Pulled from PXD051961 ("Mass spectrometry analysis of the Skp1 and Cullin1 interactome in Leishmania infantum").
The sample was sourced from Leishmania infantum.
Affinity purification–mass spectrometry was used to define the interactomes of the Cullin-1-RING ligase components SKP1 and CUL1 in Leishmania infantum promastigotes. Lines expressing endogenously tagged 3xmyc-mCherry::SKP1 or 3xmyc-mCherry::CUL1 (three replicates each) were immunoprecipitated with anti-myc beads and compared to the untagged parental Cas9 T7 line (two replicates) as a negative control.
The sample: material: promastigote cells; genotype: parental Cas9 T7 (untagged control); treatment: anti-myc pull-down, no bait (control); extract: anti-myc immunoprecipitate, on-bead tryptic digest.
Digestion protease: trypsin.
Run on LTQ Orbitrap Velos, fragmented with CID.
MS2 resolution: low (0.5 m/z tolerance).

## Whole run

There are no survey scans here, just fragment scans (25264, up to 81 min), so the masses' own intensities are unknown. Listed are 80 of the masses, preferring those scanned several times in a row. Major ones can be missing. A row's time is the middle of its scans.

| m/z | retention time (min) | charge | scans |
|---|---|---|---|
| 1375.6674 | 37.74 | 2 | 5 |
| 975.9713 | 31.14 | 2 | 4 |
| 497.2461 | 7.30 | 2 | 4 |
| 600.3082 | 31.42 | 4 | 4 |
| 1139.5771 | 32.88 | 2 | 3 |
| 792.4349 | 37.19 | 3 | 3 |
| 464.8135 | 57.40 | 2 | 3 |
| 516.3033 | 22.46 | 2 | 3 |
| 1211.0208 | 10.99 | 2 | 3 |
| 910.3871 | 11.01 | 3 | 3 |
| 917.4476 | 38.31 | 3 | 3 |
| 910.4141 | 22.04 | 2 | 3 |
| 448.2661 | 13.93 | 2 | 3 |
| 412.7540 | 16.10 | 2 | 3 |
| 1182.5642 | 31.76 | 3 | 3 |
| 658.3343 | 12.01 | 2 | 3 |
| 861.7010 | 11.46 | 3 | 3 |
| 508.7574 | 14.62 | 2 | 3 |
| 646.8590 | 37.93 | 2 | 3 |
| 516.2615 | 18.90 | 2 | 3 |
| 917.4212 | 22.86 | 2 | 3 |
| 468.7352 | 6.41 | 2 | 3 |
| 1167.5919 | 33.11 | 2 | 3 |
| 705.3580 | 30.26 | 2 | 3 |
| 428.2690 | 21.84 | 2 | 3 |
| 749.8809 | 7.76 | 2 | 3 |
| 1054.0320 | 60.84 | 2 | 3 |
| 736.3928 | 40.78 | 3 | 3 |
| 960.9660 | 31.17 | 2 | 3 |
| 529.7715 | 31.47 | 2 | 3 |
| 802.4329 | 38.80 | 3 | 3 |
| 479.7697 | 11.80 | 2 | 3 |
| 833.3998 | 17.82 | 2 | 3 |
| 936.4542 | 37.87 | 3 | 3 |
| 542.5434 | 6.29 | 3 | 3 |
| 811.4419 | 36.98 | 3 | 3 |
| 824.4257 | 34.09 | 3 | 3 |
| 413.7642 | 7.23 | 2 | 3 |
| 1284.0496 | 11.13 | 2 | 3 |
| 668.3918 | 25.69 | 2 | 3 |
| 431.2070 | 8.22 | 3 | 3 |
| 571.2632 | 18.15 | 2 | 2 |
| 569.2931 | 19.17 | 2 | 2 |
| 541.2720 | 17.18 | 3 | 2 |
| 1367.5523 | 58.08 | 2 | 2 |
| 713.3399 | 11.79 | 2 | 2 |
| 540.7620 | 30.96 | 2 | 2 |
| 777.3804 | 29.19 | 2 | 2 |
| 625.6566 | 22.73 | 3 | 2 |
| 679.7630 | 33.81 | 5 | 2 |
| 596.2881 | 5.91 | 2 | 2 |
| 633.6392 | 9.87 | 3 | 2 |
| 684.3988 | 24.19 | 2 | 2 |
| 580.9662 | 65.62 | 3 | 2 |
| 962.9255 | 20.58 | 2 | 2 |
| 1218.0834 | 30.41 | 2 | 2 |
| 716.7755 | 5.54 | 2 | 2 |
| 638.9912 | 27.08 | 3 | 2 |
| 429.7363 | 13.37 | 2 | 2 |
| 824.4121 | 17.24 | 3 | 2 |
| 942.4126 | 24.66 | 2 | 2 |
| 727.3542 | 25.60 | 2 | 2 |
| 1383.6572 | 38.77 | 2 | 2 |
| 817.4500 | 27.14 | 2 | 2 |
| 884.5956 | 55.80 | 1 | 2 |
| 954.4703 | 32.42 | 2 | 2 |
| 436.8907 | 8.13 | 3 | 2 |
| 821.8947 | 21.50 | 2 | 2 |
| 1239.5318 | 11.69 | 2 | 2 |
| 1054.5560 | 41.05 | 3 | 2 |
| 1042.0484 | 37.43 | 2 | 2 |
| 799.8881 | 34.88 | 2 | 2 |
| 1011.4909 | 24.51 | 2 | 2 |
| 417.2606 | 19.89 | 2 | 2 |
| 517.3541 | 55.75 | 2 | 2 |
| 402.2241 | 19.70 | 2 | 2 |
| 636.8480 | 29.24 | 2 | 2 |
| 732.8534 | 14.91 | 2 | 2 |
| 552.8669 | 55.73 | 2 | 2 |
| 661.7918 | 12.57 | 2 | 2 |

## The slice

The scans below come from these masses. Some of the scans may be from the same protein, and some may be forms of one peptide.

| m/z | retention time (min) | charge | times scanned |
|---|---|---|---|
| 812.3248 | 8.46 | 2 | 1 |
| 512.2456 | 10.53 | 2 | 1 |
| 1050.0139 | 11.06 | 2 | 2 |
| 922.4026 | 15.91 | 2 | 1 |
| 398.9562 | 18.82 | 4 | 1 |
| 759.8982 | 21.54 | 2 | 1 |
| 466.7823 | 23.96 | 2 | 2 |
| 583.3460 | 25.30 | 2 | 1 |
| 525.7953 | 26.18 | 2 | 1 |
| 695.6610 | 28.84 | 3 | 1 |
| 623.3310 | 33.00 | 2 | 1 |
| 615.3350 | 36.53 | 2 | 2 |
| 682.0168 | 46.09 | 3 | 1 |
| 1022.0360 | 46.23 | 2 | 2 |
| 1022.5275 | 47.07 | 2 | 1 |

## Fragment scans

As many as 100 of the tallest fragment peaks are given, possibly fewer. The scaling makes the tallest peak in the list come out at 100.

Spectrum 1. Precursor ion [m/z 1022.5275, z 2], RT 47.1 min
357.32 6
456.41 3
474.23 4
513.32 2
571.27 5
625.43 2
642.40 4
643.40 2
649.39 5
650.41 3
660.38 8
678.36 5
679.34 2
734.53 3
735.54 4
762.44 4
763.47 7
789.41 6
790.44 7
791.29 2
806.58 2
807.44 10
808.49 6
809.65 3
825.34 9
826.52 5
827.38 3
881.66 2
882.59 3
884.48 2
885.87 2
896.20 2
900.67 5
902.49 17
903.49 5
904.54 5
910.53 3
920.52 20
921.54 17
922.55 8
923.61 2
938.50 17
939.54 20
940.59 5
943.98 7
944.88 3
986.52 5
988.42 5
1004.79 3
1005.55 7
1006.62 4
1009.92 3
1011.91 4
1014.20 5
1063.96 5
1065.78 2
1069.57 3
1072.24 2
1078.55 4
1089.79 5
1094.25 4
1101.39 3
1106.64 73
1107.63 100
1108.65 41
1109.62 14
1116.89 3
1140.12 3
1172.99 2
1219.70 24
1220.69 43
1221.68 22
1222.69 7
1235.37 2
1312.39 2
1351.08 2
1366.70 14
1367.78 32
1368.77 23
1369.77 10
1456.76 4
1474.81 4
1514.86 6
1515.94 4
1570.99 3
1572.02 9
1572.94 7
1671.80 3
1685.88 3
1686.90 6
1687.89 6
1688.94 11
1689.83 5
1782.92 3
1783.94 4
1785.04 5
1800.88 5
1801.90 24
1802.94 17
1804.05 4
Possible sequences:
1. SASLN(deam)GFFLPQFYDVIPK - 95%
Fragment annotation: y9 = 1106.64, y10 = 1219.70, b9-H2O = 920.52, b9 = 938.50, y11 = 1366.70, b8-H2O = 807.44, b8 = 825.34, b7-H2O = 660.38, y3 = 357.32, y5 = 571.27, b16-NH3 iso1 = 1785.04, b16 = 1800.88, b8 iso1 = 826.52, b7 = 678.36, b5 = 474.23, b16-NH3 = 1783.94, b13-NH3 = 1456.76, y6 = 734.53, y4 = 456.41, b16-H2O = 1782.92, y14 = 1685.88, a9 = 910.53, b7 iso1 = 679.34, b6-H2O = 513.32

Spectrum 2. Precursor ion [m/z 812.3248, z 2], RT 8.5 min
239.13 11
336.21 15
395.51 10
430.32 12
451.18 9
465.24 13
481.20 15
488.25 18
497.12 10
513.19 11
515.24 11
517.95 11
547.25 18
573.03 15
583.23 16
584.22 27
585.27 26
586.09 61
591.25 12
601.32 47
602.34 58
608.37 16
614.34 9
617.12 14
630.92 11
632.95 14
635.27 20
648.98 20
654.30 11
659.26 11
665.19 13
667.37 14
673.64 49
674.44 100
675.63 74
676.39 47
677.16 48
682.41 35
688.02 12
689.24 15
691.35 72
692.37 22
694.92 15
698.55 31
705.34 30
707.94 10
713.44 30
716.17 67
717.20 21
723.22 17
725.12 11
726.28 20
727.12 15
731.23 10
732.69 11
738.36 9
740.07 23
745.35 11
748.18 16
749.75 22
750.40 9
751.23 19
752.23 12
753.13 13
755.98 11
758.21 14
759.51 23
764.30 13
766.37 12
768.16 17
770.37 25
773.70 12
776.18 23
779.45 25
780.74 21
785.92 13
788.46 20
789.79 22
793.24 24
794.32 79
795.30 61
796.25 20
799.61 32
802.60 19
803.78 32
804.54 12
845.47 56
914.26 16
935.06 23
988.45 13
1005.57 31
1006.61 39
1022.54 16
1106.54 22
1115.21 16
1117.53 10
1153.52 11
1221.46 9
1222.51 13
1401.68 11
Possible sequences:
1. LEC(cam)DTC(cam)GGEGDTGPR - 99%
Fragment annotation: y13++ = 691.35, y6 = 602.34, y9 = 845.47, b5-H2O = 601.32, precursor-H2O++ = 803.78, y10 = 1005.57, b6 = 779.45, y11 = 1106.54, y8 = 788.46, b9 = 1022.54, y4 = 430.32, a5 = 591.25, y14++ = 755.98, y12 = 1221.46

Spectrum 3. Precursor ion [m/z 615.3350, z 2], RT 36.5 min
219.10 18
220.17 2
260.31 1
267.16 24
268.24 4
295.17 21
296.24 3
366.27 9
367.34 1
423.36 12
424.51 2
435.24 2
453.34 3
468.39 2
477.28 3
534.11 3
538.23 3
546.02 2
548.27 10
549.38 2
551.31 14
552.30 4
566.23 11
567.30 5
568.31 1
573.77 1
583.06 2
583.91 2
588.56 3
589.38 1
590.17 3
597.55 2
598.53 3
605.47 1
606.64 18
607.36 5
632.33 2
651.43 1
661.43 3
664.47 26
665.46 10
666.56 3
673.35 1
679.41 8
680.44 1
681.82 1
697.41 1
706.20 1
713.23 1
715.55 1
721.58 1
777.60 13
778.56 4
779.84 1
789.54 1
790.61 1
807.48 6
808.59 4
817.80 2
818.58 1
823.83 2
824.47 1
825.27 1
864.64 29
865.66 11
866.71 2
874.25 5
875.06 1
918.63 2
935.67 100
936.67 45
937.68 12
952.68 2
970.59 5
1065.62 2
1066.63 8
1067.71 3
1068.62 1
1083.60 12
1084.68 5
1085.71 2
Possible sequences:
1. YMASLLQYLK - 99%
Fragment annotation: y8 = 935.67, y8 iso1 = 936.67, y7 = 864.64, y5 = 664.47, a2 = 267.16, b2 = 295.17, precursor-H2O++ = 606.64, y4 = 551.31, y6 = 777.60, y3 = 423.36, b9 = 1083.60, b5 = 566.23, y7 iso1 = 865.66, y5 iso1 = 665.46, b5-H2O = 548.27, b3 = 366.27, b6 = 679.41, b7 = 807.48, b5 iso1 = 567.30, b9 iso1 = 1084.68, b8 = 970.59, y4 iso1 = 552.30, y6 iso1 = 778.56, b7 iso1 = 808.59, b6-H2O = 661.43, b4 = 453.34, y8++ = 468.39, y8-NH3 = 918.63, b4-H2O = 435.24, b5-H2O iso1 = 549.38, y3 iso1 = 424.51, b6 iso1 = 680.44, b3 iso1 = 367.34

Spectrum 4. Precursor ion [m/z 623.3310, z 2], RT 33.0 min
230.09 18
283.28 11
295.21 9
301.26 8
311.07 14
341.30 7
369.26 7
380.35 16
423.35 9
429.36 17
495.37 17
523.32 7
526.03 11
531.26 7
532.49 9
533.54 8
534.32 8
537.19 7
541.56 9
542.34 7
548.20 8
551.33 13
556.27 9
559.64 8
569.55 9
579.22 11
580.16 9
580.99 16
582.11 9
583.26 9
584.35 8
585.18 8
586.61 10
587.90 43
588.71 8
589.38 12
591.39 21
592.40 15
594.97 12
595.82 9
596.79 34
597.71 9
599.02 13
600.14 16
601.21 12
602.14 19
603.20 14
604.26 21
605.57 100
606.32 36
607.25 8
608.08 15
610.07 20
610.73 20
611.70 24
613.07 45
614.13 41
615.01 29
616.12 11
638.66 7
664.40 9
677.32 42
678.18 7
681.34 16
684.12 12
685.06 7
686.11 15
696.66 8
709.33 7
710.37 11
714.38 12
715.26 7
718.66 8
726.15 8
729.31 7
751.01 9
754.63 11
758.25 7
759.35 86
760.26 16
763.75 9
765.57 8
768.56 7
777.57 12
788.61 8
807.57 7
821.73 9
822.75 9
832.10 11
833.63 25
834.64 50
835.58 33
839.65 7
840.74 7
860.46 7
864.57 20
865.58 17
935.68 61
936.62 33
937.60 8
Against scan 3, the neutral mass is about 15.99 Da heavier. Recurring here: scan 3's y3, y4, y5, y6, y7 and y8. Shifted by that mass: scan 3's b2 to 311.07.
Possible sequences:
1. YM(ox)ASLLQYLK - 99%
Fragment annotation: y8 = 935.68, b6-H2O = 677.32, y8 iso1 = 936.62, y7 = 864.57, b2 = 311.07, y4 = 551.33, y6 = 777.57, y5 = 664.40, y3 = 423.35, b6-H2O iso1 = 678.18

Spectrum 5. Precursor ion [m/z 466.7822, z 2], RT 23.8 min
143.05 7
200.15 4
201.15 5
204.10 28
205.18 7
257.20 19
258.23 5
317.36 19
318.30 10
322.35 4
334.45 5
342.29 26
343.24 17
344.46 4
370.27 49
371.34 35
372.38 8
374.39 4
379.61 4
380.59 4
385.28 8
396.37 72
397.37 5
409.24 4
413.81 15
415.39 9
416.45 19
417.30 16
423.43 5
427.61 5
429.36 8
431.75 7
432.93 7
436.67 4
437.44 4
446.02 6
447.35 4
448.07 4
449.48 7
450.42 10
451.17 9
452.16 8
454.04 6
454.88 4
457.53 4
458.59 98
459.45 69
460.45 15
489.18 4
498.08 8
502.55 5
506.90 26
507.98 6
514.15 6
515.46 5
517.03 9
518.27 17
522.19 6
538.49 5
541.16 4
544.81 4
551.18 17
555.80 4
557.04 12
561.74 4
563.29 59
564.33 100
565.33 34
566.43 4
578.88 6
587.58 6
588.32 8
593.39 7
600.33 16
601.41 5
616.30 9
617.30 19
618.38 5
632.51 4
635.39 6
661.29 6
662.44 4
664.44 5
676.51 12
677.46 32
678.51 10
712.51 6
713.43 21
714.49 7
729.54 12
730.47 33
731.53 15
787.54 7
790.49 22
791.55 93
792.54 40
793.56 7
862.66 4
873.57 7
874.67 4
Possible sequences:
1. AANIFVIGK - 99%
Fragment annotation: y5 = 563.29, b4 = 370.27, y2 = 204.10, y7 = 790.49, b3 = 257.20, y4 = 416.45, y3 = 317.36, y6 = 676.51, b7 = 729.54, b6 = 616.30, b2 = 143.05, b7-NH3 = 712.51

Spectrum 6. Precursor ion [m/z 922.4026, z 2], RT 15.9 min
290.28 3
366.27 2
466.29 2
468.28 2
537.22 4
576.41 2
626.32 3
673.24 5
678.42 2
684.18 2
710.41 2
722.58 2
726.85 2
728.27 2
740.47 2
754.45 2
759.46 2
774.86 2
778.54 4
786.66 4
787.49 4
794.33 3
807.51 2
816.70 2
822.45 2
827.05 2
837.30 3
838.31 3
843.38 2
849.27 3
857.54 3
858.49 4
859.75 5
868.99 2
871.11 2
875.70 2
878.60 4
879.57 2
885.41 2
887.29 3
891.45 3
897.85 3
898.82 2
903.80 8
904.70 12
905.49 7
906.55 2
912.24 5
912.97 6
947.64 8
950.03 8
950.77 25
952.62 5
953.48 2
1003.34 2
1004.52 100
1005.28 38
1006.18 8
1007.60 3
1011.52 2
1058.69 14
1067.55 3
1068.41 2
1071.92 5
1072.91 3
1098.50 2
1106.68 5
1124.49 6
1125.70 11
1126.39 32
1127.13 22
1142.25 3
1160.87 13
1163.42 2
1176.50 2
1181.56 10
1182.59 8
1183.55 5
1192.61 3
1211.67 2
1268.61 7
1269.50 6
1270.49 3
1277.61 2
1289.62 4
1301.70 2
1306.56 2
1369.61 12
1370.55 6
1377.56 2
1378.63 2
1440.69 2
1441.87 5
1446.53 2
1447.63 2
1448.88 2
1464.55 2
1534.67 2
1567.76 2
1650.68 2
Possible sequences:
1. TAVMATSGGDDGDQASGFR isolated at M+1 - 99%
Fragment annotation: y14 = 1369.61, y12 = 1181.56, y12 iso1 = 1182.59, y13 = 1268.61, y13 iso1 = 1269.50, precursor-H2O++ = 912.97, y14 iso1 = 1370.55, y11 = 1124.49, b14-NH3 = 1289.62, y5 = 537.22, y8 = 837.30, y10 = 1067.55, b10 = 891.45, b16 = 1464.55, y15 = 1440.69, y4 = 466.29, b15 = 1377.56, b15 iso1 = 1378.63, y10 iso1 = 1068.41, b18-H2O = 1650.68, b14 = 1306.56

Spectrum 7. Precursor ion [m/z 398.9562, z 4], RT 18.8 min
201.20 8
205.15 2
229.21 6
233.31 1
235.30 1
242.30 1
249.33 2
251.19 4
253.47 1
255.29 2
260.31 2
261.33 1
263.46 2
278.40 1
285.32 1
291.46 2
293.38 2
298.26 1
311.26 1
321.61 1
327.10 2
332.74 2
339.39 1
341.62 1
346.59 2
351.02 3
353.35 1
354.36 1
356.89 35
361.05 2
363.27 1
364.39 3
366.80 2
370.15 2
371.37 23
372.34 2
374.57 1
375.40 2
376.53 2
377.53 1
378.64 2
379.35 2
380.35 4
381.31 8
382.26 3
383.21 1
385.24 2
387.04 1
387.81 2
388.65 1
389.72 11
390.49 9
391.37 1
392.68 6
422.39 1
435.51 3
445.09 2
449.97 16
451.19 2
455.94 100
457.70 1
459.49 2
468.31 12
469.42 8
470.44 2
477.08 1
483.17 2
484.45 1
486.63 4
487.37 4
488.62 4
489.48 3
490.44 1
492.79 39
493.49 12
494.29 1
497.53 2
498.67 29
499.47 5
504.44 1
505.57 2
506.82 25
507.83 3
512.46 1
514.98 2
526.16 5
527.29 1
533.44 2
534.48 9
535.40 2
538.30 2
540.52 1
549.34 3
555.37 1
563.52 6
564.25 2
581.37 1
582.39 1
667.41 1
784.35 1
Possible sequences:
1. VEC(cam)HPGAFNIAHLK - 99%
Fragment annotation: y12+++ = 455.94, y13-H2O+++ = 492.79, y10+++ = 356.89, y13+++ or b9-NH3++ = 498.67, b9++ = 506.82, b8++ = 449.97, y4 = 468.31, y10++ = 534.48, a2 = 201.20, b2 = 229.21, b4 = 526.16, b4 iso1 = 527.29

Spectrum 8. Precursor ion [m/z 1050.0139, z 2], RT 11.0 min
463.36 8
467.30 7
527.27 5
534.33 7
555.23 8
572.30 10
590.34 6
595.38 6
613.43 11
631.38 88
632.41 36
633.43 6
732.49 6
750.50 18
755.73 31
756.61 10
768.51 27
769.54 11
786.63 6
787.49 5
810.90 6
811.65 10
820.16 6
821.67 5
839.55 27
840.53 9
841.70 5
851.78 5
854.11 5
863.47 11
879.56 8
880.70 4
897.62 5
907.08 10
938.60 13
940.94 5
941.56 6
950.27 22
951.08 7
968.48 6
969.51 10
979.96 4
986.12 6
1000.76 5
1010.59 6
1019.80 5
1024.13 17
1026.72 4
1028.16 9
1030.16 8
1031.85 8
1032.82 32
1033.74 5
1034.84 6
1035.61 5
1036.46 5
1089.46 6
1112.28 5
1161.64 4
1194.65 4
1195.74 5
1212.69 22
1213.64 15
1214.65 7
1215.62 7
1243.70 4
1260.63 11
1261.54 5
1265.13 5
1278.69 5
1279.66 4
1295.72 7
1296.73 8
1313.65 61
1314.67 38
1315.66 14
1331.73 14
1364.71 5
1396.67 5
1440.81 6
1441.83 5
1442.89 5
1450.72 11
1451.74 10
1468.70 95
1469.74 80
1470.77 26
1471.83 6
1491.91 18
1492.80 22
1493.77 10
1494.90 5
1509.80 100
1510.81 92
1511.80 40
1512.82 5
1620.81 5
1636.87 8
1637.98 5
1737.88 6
Possible sequences:
1. VTSSSQPVTC(cam)NVAHPATNTK - 99%
Fragment annotation: y14 = 1509.80, b14 = 1468.70, y14 iso1 = 1510.81, y6 = 631.38, b14 iso1 = 1469.74, y12 = 1313.65, y12 iso1 = 1314.67, y6 iso1 = 632.41, y14++ = 755.73, y8 = 839.55, y7 or b8-H2O = 768.51, y14-NH3 = 1492.80, y11 = 1212.69, y18++ = 950.27, y7-H2O = 750.50, y14-H2O = 1491.91, y11 iso1 = 1213.64, b13 = 1331.73, y9 = 938.60, b12 = 1260.63, y6-H2O = 613.43, b14-H2O = 1450.72, y14-NH3 iso1 = 1493.77, b6-H2O = 572.30, y8 iso1 = 840.53, y4 = 463.36, y12-NH3 = 1296.73, b16 = 1636.87, y5 = 534.33, y12-H2O = 1295.72, b17 = 1737.88, a14 = 1440.81, b8 = 786.63, b6 = 590.34, y19++ = 1000.76, y15-NH3 = 1620.81, b12 iso1 = 1261.54, y11-H2O = 1194.65, b11 = 1161.64, b12-NH3 = 1243.70

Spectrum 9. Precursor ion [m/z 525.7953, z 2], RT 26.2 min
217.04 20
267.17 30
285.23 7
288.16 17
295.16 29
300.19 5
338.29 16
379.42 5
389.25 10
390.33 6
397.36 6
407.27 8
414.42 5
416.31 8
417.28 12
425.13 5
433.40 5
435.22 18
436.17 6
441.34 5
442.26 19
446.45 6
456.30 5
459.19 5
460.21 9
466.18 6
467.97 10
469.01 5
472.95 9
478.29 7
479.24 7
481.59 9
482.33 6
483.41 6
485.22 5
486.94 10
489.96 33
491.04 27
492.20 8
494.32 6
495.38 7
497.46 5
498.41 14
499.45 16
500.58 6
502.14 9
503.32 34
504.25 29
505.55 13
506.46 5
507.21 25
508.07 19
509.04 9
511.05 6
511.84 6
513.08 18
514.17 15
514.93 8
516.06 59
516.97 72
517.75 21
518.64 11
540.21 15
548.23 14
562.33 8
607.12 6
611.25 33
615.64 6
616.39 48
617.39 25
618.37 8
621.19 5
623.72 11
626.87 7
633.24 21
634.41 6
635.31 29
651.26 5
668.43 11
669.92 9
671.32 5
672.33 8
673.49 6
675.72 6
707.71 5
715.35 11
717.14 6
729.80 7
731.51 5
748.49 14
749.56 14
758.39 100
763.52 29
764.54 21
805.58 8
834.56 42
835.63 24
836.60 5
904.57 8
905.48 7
Possible sequences:
1. TDAFLSAVVK - 99%
Fragment annotation: precursor-H2O++ = 516.97, y6 = 616.39, y8 = 834.56, y5 = 503.32, b6 = 635.31, y7 = 763.52, y6 iso1 = 617.39, y8 iso1 = 835.63, b2 = 217.04, b4 = 435.22, b3 = 288.16, b5 = 548.23, b4-H2O = 417.28, b9 = 904.57, y4 = 416.31, a4 = 407.27, b4 iso1 = 436.17, y5-H2O = 485.22

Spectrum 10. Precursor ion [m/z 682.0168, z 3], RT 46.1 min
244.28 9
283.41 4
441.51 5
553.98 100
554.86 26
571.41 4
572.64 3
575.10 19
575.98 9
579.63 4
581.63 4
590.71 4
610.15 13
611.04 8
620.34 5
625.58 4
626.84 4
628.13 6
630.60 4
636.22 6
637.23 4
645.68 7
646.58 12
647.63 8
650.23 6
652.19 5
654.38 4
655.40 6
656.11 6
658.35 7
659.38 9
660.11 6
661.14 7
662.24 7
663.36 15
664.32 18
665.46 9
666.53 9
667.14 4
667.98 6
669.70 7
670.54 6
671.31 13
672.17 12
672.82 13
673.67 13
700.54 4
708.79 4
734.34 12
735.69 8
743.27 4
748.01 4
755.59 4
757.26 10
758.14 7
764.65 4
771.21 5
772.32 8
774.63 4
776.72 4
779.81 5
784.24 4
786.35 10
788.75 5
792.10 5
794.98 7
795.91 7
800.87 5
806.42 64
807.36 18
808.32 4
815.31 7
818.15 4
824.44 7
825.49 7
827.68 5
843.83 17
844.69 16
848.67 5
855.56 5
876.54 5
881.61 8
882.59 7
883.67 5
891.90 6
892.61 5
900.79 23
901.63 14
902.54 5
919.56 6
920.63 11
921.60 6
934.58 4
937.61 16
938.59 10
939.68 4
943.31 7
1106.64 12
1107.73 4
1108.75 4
Same neutral mass as scan 1, at another charge. Shared peaks include that scan's y5, y6 and y9.
Possible sequences:
1. SASLN(deam)GFFLPQFYDVIPK - 65%
2. SASLNGFFLPQ(deam)FYDVIPK - 10%
Fragment annotation under the best match: y9++ = 553.98, y14++ = 843.83, y6 = 734.34, y9 = 1106.64, y13++ or b14-H2O++ = 786.35, y2 = 244.28, y7 = 881.61, y5 = 571.41, y9 iso1 = 1107.73

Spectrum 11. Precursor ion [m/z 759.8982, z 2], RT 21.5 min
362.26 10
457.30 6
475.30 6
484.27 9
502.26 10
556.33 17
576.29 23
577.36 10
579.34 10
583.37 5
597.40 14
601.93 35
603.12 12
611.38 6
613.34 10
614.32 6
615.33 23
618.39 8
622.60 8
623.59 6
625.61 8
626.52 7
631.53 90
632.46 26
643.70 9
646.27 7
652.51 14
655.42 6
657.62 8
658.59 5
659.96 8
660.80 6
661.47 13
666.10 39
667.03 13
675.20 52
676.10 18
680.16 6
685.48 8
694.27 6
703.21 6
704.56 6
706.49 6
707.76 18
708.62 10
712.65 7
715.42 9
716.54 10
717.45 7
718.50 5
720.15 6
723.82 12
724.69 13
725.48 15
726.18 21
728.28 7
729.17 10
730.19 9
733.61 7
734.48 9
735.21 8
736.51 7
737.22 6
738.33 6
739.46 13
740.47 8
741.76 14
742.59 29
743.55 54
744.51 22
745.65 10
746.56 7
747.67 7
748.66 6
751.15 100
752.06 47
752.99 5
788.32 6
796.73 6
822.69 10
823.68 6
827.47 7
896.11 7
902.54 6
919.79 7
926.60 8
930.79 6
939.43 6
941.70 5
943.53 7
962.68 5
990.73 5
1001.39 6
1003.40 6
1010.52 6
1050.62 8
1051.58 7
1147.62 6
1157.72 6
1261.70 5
Possible sequences:
1. IGSPNNNFVTLTNK - 90%
Fragment annotation: precursor-H2O++ = 751.15, y11++ = 631.53, y6 or y12++ = 675.20, y12-H2O++ = 666.10, y5 = 576.29, y7 = 822.69, y5 iso1 = 577.36, y3 = 362.26, y9 = 1050.62, b8-NH3 = 827.47, b9 = 943.53, y9 iso1 = 1051.58, b11 = 1157.72, y7 iso1 = 823.68, y4-H2O = 457.30, y4 = 475.30, y10-NH3 = 1147.62, y11 = 1261.70, b6 = 583.37

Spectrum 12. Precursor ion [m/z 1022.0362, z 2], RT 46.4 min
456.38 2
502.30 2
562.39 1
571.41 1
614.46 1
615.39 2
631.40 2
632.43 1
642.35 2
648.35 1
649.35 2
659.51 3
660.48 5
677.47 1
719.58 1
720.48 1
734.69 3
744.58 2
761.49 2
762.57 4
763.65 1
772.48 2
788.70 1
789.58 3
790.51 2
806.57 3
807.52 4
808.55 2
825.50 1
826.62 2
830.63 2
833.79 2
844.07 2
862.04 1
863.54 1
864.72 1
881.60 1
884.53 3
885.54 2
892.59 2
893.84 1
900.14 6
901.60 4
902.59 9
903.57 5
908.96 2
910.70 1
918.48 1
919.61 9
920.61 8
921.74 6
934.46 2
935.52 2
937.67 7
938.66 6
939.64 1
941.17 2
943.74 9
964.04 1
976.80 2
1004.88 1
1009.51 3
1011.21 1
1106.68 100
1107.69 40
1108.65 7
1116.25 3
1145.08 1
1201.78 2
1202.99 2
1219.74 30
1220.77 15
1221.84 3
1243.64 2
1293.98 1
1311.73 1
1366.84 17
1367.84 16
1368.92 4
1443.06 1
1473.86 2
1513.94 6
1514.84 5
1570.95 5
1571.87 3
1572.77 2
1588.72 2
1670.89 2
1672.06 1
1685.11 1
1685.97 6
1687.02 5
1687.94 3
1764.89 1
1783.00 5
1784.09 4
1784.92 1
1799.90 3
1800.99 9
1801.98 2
Compared with scan 1, the neutral mass is about 0.98 Da lighter. The peaks in common include that scan's y9, y10 and y11.
Possible sequences:
1. SASLNGFFLPQFYDVIPK - 99%
Fragment annotation: y9 = 1106.68, y9 iso1 = 1107.69, y10 = 1219.74, y11 = 1366.84, y11 iso1 = 1367.84, y10 iso1 = 1220.77, b9-H2O = 919.61, b9 = 937.67, y12 = 1513.94, y12 iso1 = 1514.84, b16-NH3 = 1783.00, y13 = 1570.95, b7-NH3 = 660.48, b16-NH3 iso1 = 1784.09, b8-NH3 = 807.52, b16 = 1799.90, b8-H2O = 806.57, b7-H2O = 659.51, y13 iso1 = 1571.87, y8 = 1009.51, a6 = 502.30, a7 = 649.35, b8-NH3 iso1 = 808.55

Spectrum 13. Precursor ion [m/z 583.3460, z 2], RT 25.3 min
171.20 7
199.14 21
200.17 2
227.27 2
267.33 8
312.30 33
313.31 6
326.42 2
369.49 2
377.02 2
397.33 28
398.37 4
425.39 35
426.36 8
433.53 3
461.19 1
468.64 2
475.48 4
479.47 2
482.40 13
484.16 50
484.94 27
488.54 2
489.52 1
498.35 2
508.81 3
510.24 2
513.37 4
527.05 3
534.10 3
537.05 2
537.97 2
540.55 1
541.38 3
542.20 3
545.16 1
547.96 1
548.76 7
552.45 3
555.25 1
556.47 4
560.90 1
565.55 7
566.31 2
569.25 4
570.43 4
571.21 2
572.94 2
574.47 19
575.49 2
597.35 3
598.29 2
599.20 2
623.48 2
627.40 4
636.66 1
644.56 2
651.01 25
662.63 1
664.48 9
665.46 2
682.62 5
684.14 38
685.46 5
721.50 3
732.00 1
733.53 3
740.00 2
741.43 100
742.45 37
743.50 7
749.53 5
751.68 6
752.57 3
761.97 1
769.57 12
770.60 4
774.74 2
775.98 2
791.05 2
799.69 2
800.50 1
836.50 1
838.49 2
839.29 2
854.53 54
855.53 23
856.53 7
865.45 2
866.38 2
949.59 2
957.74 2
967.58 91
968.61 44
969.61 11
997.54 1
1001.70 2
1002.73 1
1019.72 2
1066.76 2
Possible sequences:
1. VVIIGSISSYK - 99%
Fragment annotation: y7 = 741.43, y9 = 967.58, y8 = 854.53, y4 = 484.16, y9 iso1 = 968.61, y7 iso1 = 742.45, b4 = 425.39, b3 = 312.30, y3 or a4 = 397.33, y8 iso1 = 855.53, b2 = 199.14, precursor-H2O++ = 574.47, b5 = 482.40, b8 = 769.57, b7-H2O = 664.48, b4 iso1 = 426.36, a2 = 171.20, b9 = 856.53, b7 = 682.62, b8 iso1 = 770.60, y5 = 597.35, a6 = 541.38, b10-H2O = 1001.70, b9-H2O = 838.49, b7-H2O iso1 = 665.46, b10-H2O iso1 = 1002.73

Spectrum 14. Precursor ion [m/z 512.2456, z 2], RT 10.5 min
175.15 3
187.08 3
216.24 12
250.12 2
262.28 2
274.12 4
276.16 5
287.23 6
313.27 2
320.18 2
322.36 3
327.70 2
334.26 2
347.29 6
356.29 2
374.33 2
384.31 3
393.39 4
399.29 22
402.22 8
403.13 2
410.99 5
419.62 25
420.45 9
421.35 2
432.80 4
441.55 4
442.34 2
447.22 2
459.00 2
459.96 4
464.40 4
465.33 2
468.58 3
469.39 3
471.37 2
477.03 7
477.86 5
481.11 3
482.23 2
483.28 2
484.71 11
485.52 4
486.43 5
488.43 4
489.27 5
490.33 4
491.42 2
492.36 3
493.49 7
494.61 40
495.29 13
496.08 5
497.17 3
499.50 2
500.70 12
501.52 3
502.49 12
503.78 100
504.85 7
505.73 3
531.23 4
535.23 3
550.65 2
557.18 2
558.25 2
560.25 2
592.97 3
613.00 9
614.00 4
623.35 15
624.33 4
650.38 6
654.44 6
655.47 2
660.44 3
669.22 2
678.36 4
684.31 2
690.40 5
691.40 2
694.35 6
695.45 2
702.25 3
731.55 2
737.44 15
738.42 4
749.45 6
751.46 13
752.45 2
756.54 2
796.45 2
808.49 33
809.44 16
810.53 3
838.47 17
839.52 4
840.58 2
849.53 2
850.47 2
Possible sequences:
1. SQASDAAAFR - 99%
Fragment annotation: y8 = 808.49, y8 iso1 = 809.44, y7 = 737.44, b2 = 216.24, b3 = 287.23, y6 = 650.38, b5 = 489.27, y7 iso1 = 738.42, y4 = 464.40, y3 = 393.39, y2 = 322.36, y1 = 175.15, b4 = 374.33, b4-H2O = 356.29, b6 = 560.25

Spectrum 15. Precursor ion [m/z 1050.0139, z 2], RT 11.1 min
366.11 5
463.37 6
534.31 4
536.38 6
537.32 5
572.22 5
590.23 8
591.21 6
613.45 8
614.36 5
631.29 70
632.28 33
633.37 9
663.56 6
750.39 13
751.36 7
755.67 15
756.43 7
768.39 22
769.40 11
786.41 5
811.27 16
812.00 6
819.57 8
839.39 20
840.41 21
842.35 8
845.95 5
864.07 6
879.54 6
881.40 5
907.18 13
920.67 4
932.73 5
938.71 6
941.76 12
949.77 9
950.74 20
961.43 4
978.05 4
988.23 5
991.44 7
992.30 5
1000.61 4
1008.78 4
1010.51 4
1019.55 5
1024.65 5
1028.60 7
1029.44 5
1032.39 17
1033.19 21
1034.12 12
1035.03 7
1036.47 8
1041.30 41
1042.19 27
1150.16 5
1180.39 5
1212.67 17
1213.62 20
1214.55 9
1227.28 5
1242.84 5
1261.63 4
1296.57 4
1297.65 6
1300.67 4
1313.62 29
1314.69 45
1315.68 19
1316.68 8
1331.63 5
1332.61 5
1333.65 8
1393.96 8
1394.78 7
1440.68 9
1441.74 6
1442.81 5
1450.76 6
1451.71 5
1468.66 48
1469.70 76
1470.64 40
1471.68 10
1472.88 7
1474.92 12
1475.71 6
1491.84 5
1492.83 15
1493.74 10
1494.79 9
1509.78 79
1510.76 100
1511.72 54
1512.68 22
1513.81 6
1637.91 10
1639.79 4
The same precursor as scan 8 and at about the same time. Recurring here: that scan's y5, y6, y8, y11, y12, y14, y14++ and y19++.
Possible sequences:
1. VTSSSQPVTC(cam)NVAHPATNTK - 99%
Fragment annotation: y14 = 1509.78, y6 = 631.29, b14 = 1468.66, b13-NH3 = 1314.69, precursor-H2O++ = 1041.30, y6 iso1 = 632.28, y12 = 1313.62, y7 or b8-H2O = 768.39, y8 = 839.39, b13-NH3 iso1 = 1315.68, y11 = 1212.67, y14++ = 755.67, y7-H2O = 750.39, y15 = 1637.91, a14 = 1440.68, b6 = 590.23, y4 = 463.37, b14-H2O = 1450.76, b13 = 1331.63, b13 iso1 = 1332.61, b8 = 786.41, b6-H2O = 572.22, y19++ = 1000.61, y5 = 534.31, y12-NH3 = 1296.57

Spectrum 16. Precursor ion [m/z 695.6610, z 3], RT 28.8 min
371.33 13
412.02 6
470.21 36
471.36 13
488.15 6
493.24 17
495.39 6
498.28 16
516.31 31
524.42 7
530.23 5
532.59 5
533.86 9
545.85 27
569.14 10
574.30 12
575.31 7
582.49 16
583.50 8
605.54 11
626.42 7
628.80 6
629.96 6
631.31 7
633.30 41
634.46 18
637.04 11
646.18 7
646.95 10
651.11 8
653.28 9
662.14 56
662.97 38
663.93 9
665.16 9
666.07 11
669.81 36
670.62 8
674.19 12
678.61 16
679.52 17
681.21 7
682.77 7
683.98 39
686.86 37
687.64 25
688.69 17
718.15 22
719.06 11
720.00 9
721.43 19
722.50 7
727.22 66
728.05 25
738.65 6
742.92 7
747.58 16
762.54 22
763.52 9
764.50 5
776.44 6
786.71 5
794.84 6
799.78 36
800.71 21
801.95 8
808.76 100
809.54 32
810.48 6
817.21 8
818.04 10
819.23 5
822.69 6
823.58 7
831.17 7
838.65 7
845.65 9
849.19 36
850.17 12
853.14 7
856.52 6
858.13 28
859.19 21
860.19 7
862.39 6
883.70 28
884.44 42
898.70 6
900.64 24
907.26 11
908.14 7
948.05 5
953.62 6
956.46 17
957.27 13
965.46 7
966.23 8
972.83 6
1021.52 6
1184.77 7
Possible sequences:
1. GVDVVYEC(cam)VGGQTFNDAVR - 98%
Fragment annotation: y14++ = 808.76, y13++ = 727.22, y12++ = 662.14, b6 = 633.30, b5 = 470.21, y15++ = 858.13, b7 = 762.54, y6 = 721.43, b6 iso1 = 634.46, b14-H2O++ = 747.58, y11++ = 582.49, b4 = 371.33, b5 iso1 = 471.36, y5 = 574.30, b7 iso1 = 763.52, y6 iso1 = 722.50, b9 = 1021.52

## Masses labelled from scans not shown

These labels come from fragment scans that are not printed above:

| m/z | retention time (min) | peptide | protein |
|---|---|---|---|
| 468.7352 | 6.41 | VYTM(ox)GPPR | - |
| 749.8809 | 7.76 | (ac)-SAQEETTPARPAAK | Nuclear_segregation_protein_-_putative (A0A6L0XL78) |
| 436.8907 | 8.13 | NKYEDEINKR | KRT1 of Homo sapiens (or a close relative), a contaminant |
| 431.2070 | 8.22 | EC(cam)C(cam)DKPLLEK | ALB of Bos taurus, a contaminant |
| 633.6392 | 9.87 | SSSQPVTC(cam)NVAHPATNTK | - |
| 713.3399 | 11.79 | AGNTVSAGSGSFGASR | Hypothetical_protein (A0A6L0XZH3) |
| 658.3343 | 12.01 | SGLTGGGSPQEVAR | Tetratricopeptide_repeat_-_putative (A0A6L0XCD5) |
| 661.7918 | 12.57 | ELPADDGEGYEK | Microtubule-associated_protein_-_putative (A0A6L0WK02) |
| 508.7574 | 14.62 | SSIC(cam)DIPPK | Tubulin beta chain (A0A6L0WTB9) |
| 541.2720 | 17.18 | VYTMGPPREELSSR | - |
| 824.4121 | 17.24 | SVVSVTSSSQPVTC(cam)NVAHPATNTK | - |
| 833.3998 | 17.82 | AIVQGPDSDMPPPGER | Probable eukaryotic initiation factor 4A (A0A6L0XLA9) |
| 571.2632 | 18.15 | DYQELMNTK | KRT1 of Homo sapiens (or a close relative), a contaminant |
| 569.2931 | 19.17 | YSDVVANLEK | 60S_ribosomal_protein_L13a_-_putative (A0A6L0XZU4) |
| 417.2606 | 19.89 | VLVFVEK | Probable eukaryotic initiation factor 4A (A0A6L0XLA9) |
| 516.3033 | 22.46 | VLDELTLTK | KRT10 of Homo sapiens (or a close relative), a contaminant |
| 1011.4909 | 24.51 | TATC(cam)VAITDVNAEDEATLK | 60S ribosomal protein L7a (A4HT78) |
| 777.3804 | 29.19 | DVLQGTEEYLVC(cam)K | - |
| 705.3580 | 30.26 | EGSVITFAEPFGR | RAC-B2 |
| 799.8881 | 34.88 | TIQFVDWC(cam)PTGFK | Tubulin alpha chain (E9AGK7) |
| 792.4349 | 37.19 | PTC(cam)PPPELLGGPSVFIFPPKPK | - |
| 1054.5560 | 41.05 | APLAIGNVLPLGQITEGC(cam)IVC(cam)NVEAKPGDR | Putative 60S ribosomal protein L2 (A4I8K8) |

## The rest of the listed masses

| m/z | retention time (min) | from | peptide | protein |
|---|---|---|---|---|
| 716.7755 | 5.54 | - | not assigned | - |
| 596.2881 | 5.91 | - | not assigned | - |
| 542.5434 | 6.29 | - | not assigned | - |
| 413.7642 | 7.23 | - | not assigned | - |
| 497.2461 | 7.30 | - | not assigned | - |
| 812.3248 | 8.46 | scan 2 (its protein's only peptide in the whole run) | LEC(cam)DTC(cam)GGEGDTGPR | Regulatory_subunit_of_type_II_PKA_R-subunit_-_putative (A0A6L0Y214) (rests on one peptide) |
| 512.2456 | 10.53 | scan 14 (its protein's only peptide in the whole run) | SQASDAAAFR | Cytoskeleton-associated_protein_CAP5.5_-_putative (A0A6L0XLZ9) (rests on one peptide) |
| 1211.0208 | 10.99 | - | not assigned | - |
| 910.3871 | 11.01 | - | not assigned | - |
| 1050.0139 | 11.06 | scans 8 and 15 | VTSSSQPVTC(cam)NVAHPATNTK | - |
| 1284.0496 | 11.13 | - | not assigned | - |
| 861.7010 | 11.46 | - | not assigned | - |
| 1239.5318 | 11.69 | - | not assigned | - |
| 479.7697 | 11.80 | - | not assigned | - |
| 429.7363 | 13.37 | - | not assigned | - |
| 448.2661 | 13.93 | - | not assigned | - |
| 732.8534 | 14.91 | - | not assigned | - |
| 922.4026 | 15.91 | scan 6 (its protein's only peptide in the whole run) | TAVMATSGGDDGDQASGFR isolated at M+1 | H(+)-exporting diphosphatase (A0A6L0XKI6) (rests on one peptide) |
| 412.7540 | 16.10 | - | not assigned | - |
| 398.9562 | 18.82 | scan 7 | VEC(cam)HPGAFNIAHLK | Putative 40S ribosomal protein S4 (A4HVQ1) |
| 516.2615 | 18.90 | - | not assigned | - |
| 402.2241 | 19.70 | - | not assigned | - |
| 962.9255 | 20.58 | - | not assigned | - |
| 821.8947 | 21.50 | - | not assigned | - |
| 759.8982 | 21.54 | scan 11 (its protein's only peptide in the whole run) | IGSPNNNFVTLTNK | Leucine-rich_repeat_protein_-_putative (A0A6L0XM15) (rests on one peptide) |
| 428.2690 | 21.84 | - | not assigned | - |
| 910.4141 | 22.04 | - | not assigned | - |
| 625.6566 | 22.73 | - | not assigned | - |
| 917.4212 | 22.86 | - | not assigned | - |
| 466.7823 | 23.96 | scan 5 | AANIFVIGK | Putative 40S ribosomal protein S4 (A4HVQ1) |
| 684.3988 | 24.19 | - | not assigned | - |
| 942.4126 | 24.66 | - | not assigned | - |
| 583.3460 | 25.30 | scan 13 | VVIIGSISSYK | Oxidoreductase_-_putative (A0A6L0Y2L2) |
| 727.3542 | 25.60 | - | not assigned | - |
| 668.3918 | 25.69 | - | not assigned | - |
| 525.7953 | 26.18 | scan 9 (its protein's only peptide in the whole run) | TDAFLSAVVK | UBA/TS-N domain/CUE domain/Domain of uncharacterized function (DUF1771)/Smr domain containing protein (A0A6L0WHI9) (rests on one peptide) |
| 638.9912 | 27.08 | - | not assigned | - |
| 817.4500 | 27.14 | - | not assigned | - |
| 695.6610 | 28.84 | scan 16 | GVDVVYEC(cam)VGGQTFNDAVR | Oxidoreductase_-_putative (A0A6L0Y2L2) |
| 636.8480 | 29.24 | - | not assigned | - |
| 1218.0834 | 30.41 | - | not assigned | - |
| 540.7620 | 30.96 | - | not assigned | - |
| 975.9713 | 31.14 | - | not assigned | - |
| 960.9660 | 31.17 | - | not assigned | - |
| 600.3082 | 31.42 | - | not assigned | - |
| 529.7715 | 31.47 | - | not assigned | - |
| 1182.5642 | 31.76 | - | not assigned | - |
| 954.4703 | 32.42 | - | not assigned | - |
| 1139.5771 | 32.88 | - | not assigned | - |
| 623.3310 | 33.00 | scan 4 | YM(ox)ASLLQYLK | Oxidoreductase_-_putative (A0A6L0Y2L2) |
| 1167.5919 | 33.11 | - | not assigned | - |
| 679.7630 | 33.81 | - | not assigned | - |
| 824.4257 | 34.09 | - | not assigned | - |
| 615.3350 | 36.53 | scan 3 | YMASLLQYLK | Oxidoreductase_-_putative (A0A6L0Y2L2) |
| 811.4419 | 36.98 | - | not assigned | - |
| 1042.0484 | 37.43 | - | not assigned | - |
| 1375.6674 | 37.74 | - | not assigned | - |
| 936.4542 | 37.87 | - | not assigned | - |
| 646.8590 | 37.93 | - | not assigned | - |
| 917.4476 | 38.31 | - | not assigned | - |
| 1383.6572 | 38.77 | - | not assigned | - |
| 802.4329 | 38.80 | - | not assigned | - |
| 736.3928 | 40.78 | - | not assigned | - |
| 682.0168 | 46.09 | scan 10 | SASLN(deam)GFFLPQFYDVIPK (uncertain) | Oxidoreductase_-_putative (A0A6L0Y2L2), if the peptide is right |
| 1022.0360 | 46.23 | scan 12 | SASLNGFFLPQFYDVIPK | Oxidoreductase_-_putative (A0A6L0Y2L2) |
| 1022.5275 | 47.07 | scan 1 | SASLN(deam)GFFLPQFYDVIPK | Oxidoreductase_-_putative (A0A6L0Y2L2) |
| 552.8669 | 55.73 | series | likely an ethoxylated polymer, in a series with steps of C2H4O | - |
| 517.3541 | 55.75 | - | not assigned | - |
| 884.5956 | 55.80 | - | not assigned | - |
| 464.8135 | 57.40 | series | likely an ethoxylated polymer, in a series with steps of C2H4O | - |
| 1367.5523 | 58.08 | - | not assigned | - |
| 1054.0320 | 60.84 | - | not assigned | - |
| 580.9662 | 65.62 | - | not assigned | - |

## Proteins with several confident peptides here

- Scans 1, 3, 4, 12, 13 and 16: 4 peptides of Oxidoreductase_-_putative (LINF_360050900, A0A6L0Y2L2). These scans cover residues 214-232, 240-250 and 273-300 of its 340 residues. Scan 10 may belong here too.
- Scans 5 and 7: 2 peptides of Putative 40S ribosomal protein S4 (LINJ_13_1130, A4HVQ1). These scans cover residues 402-415 and 426-434 of its 480 residues.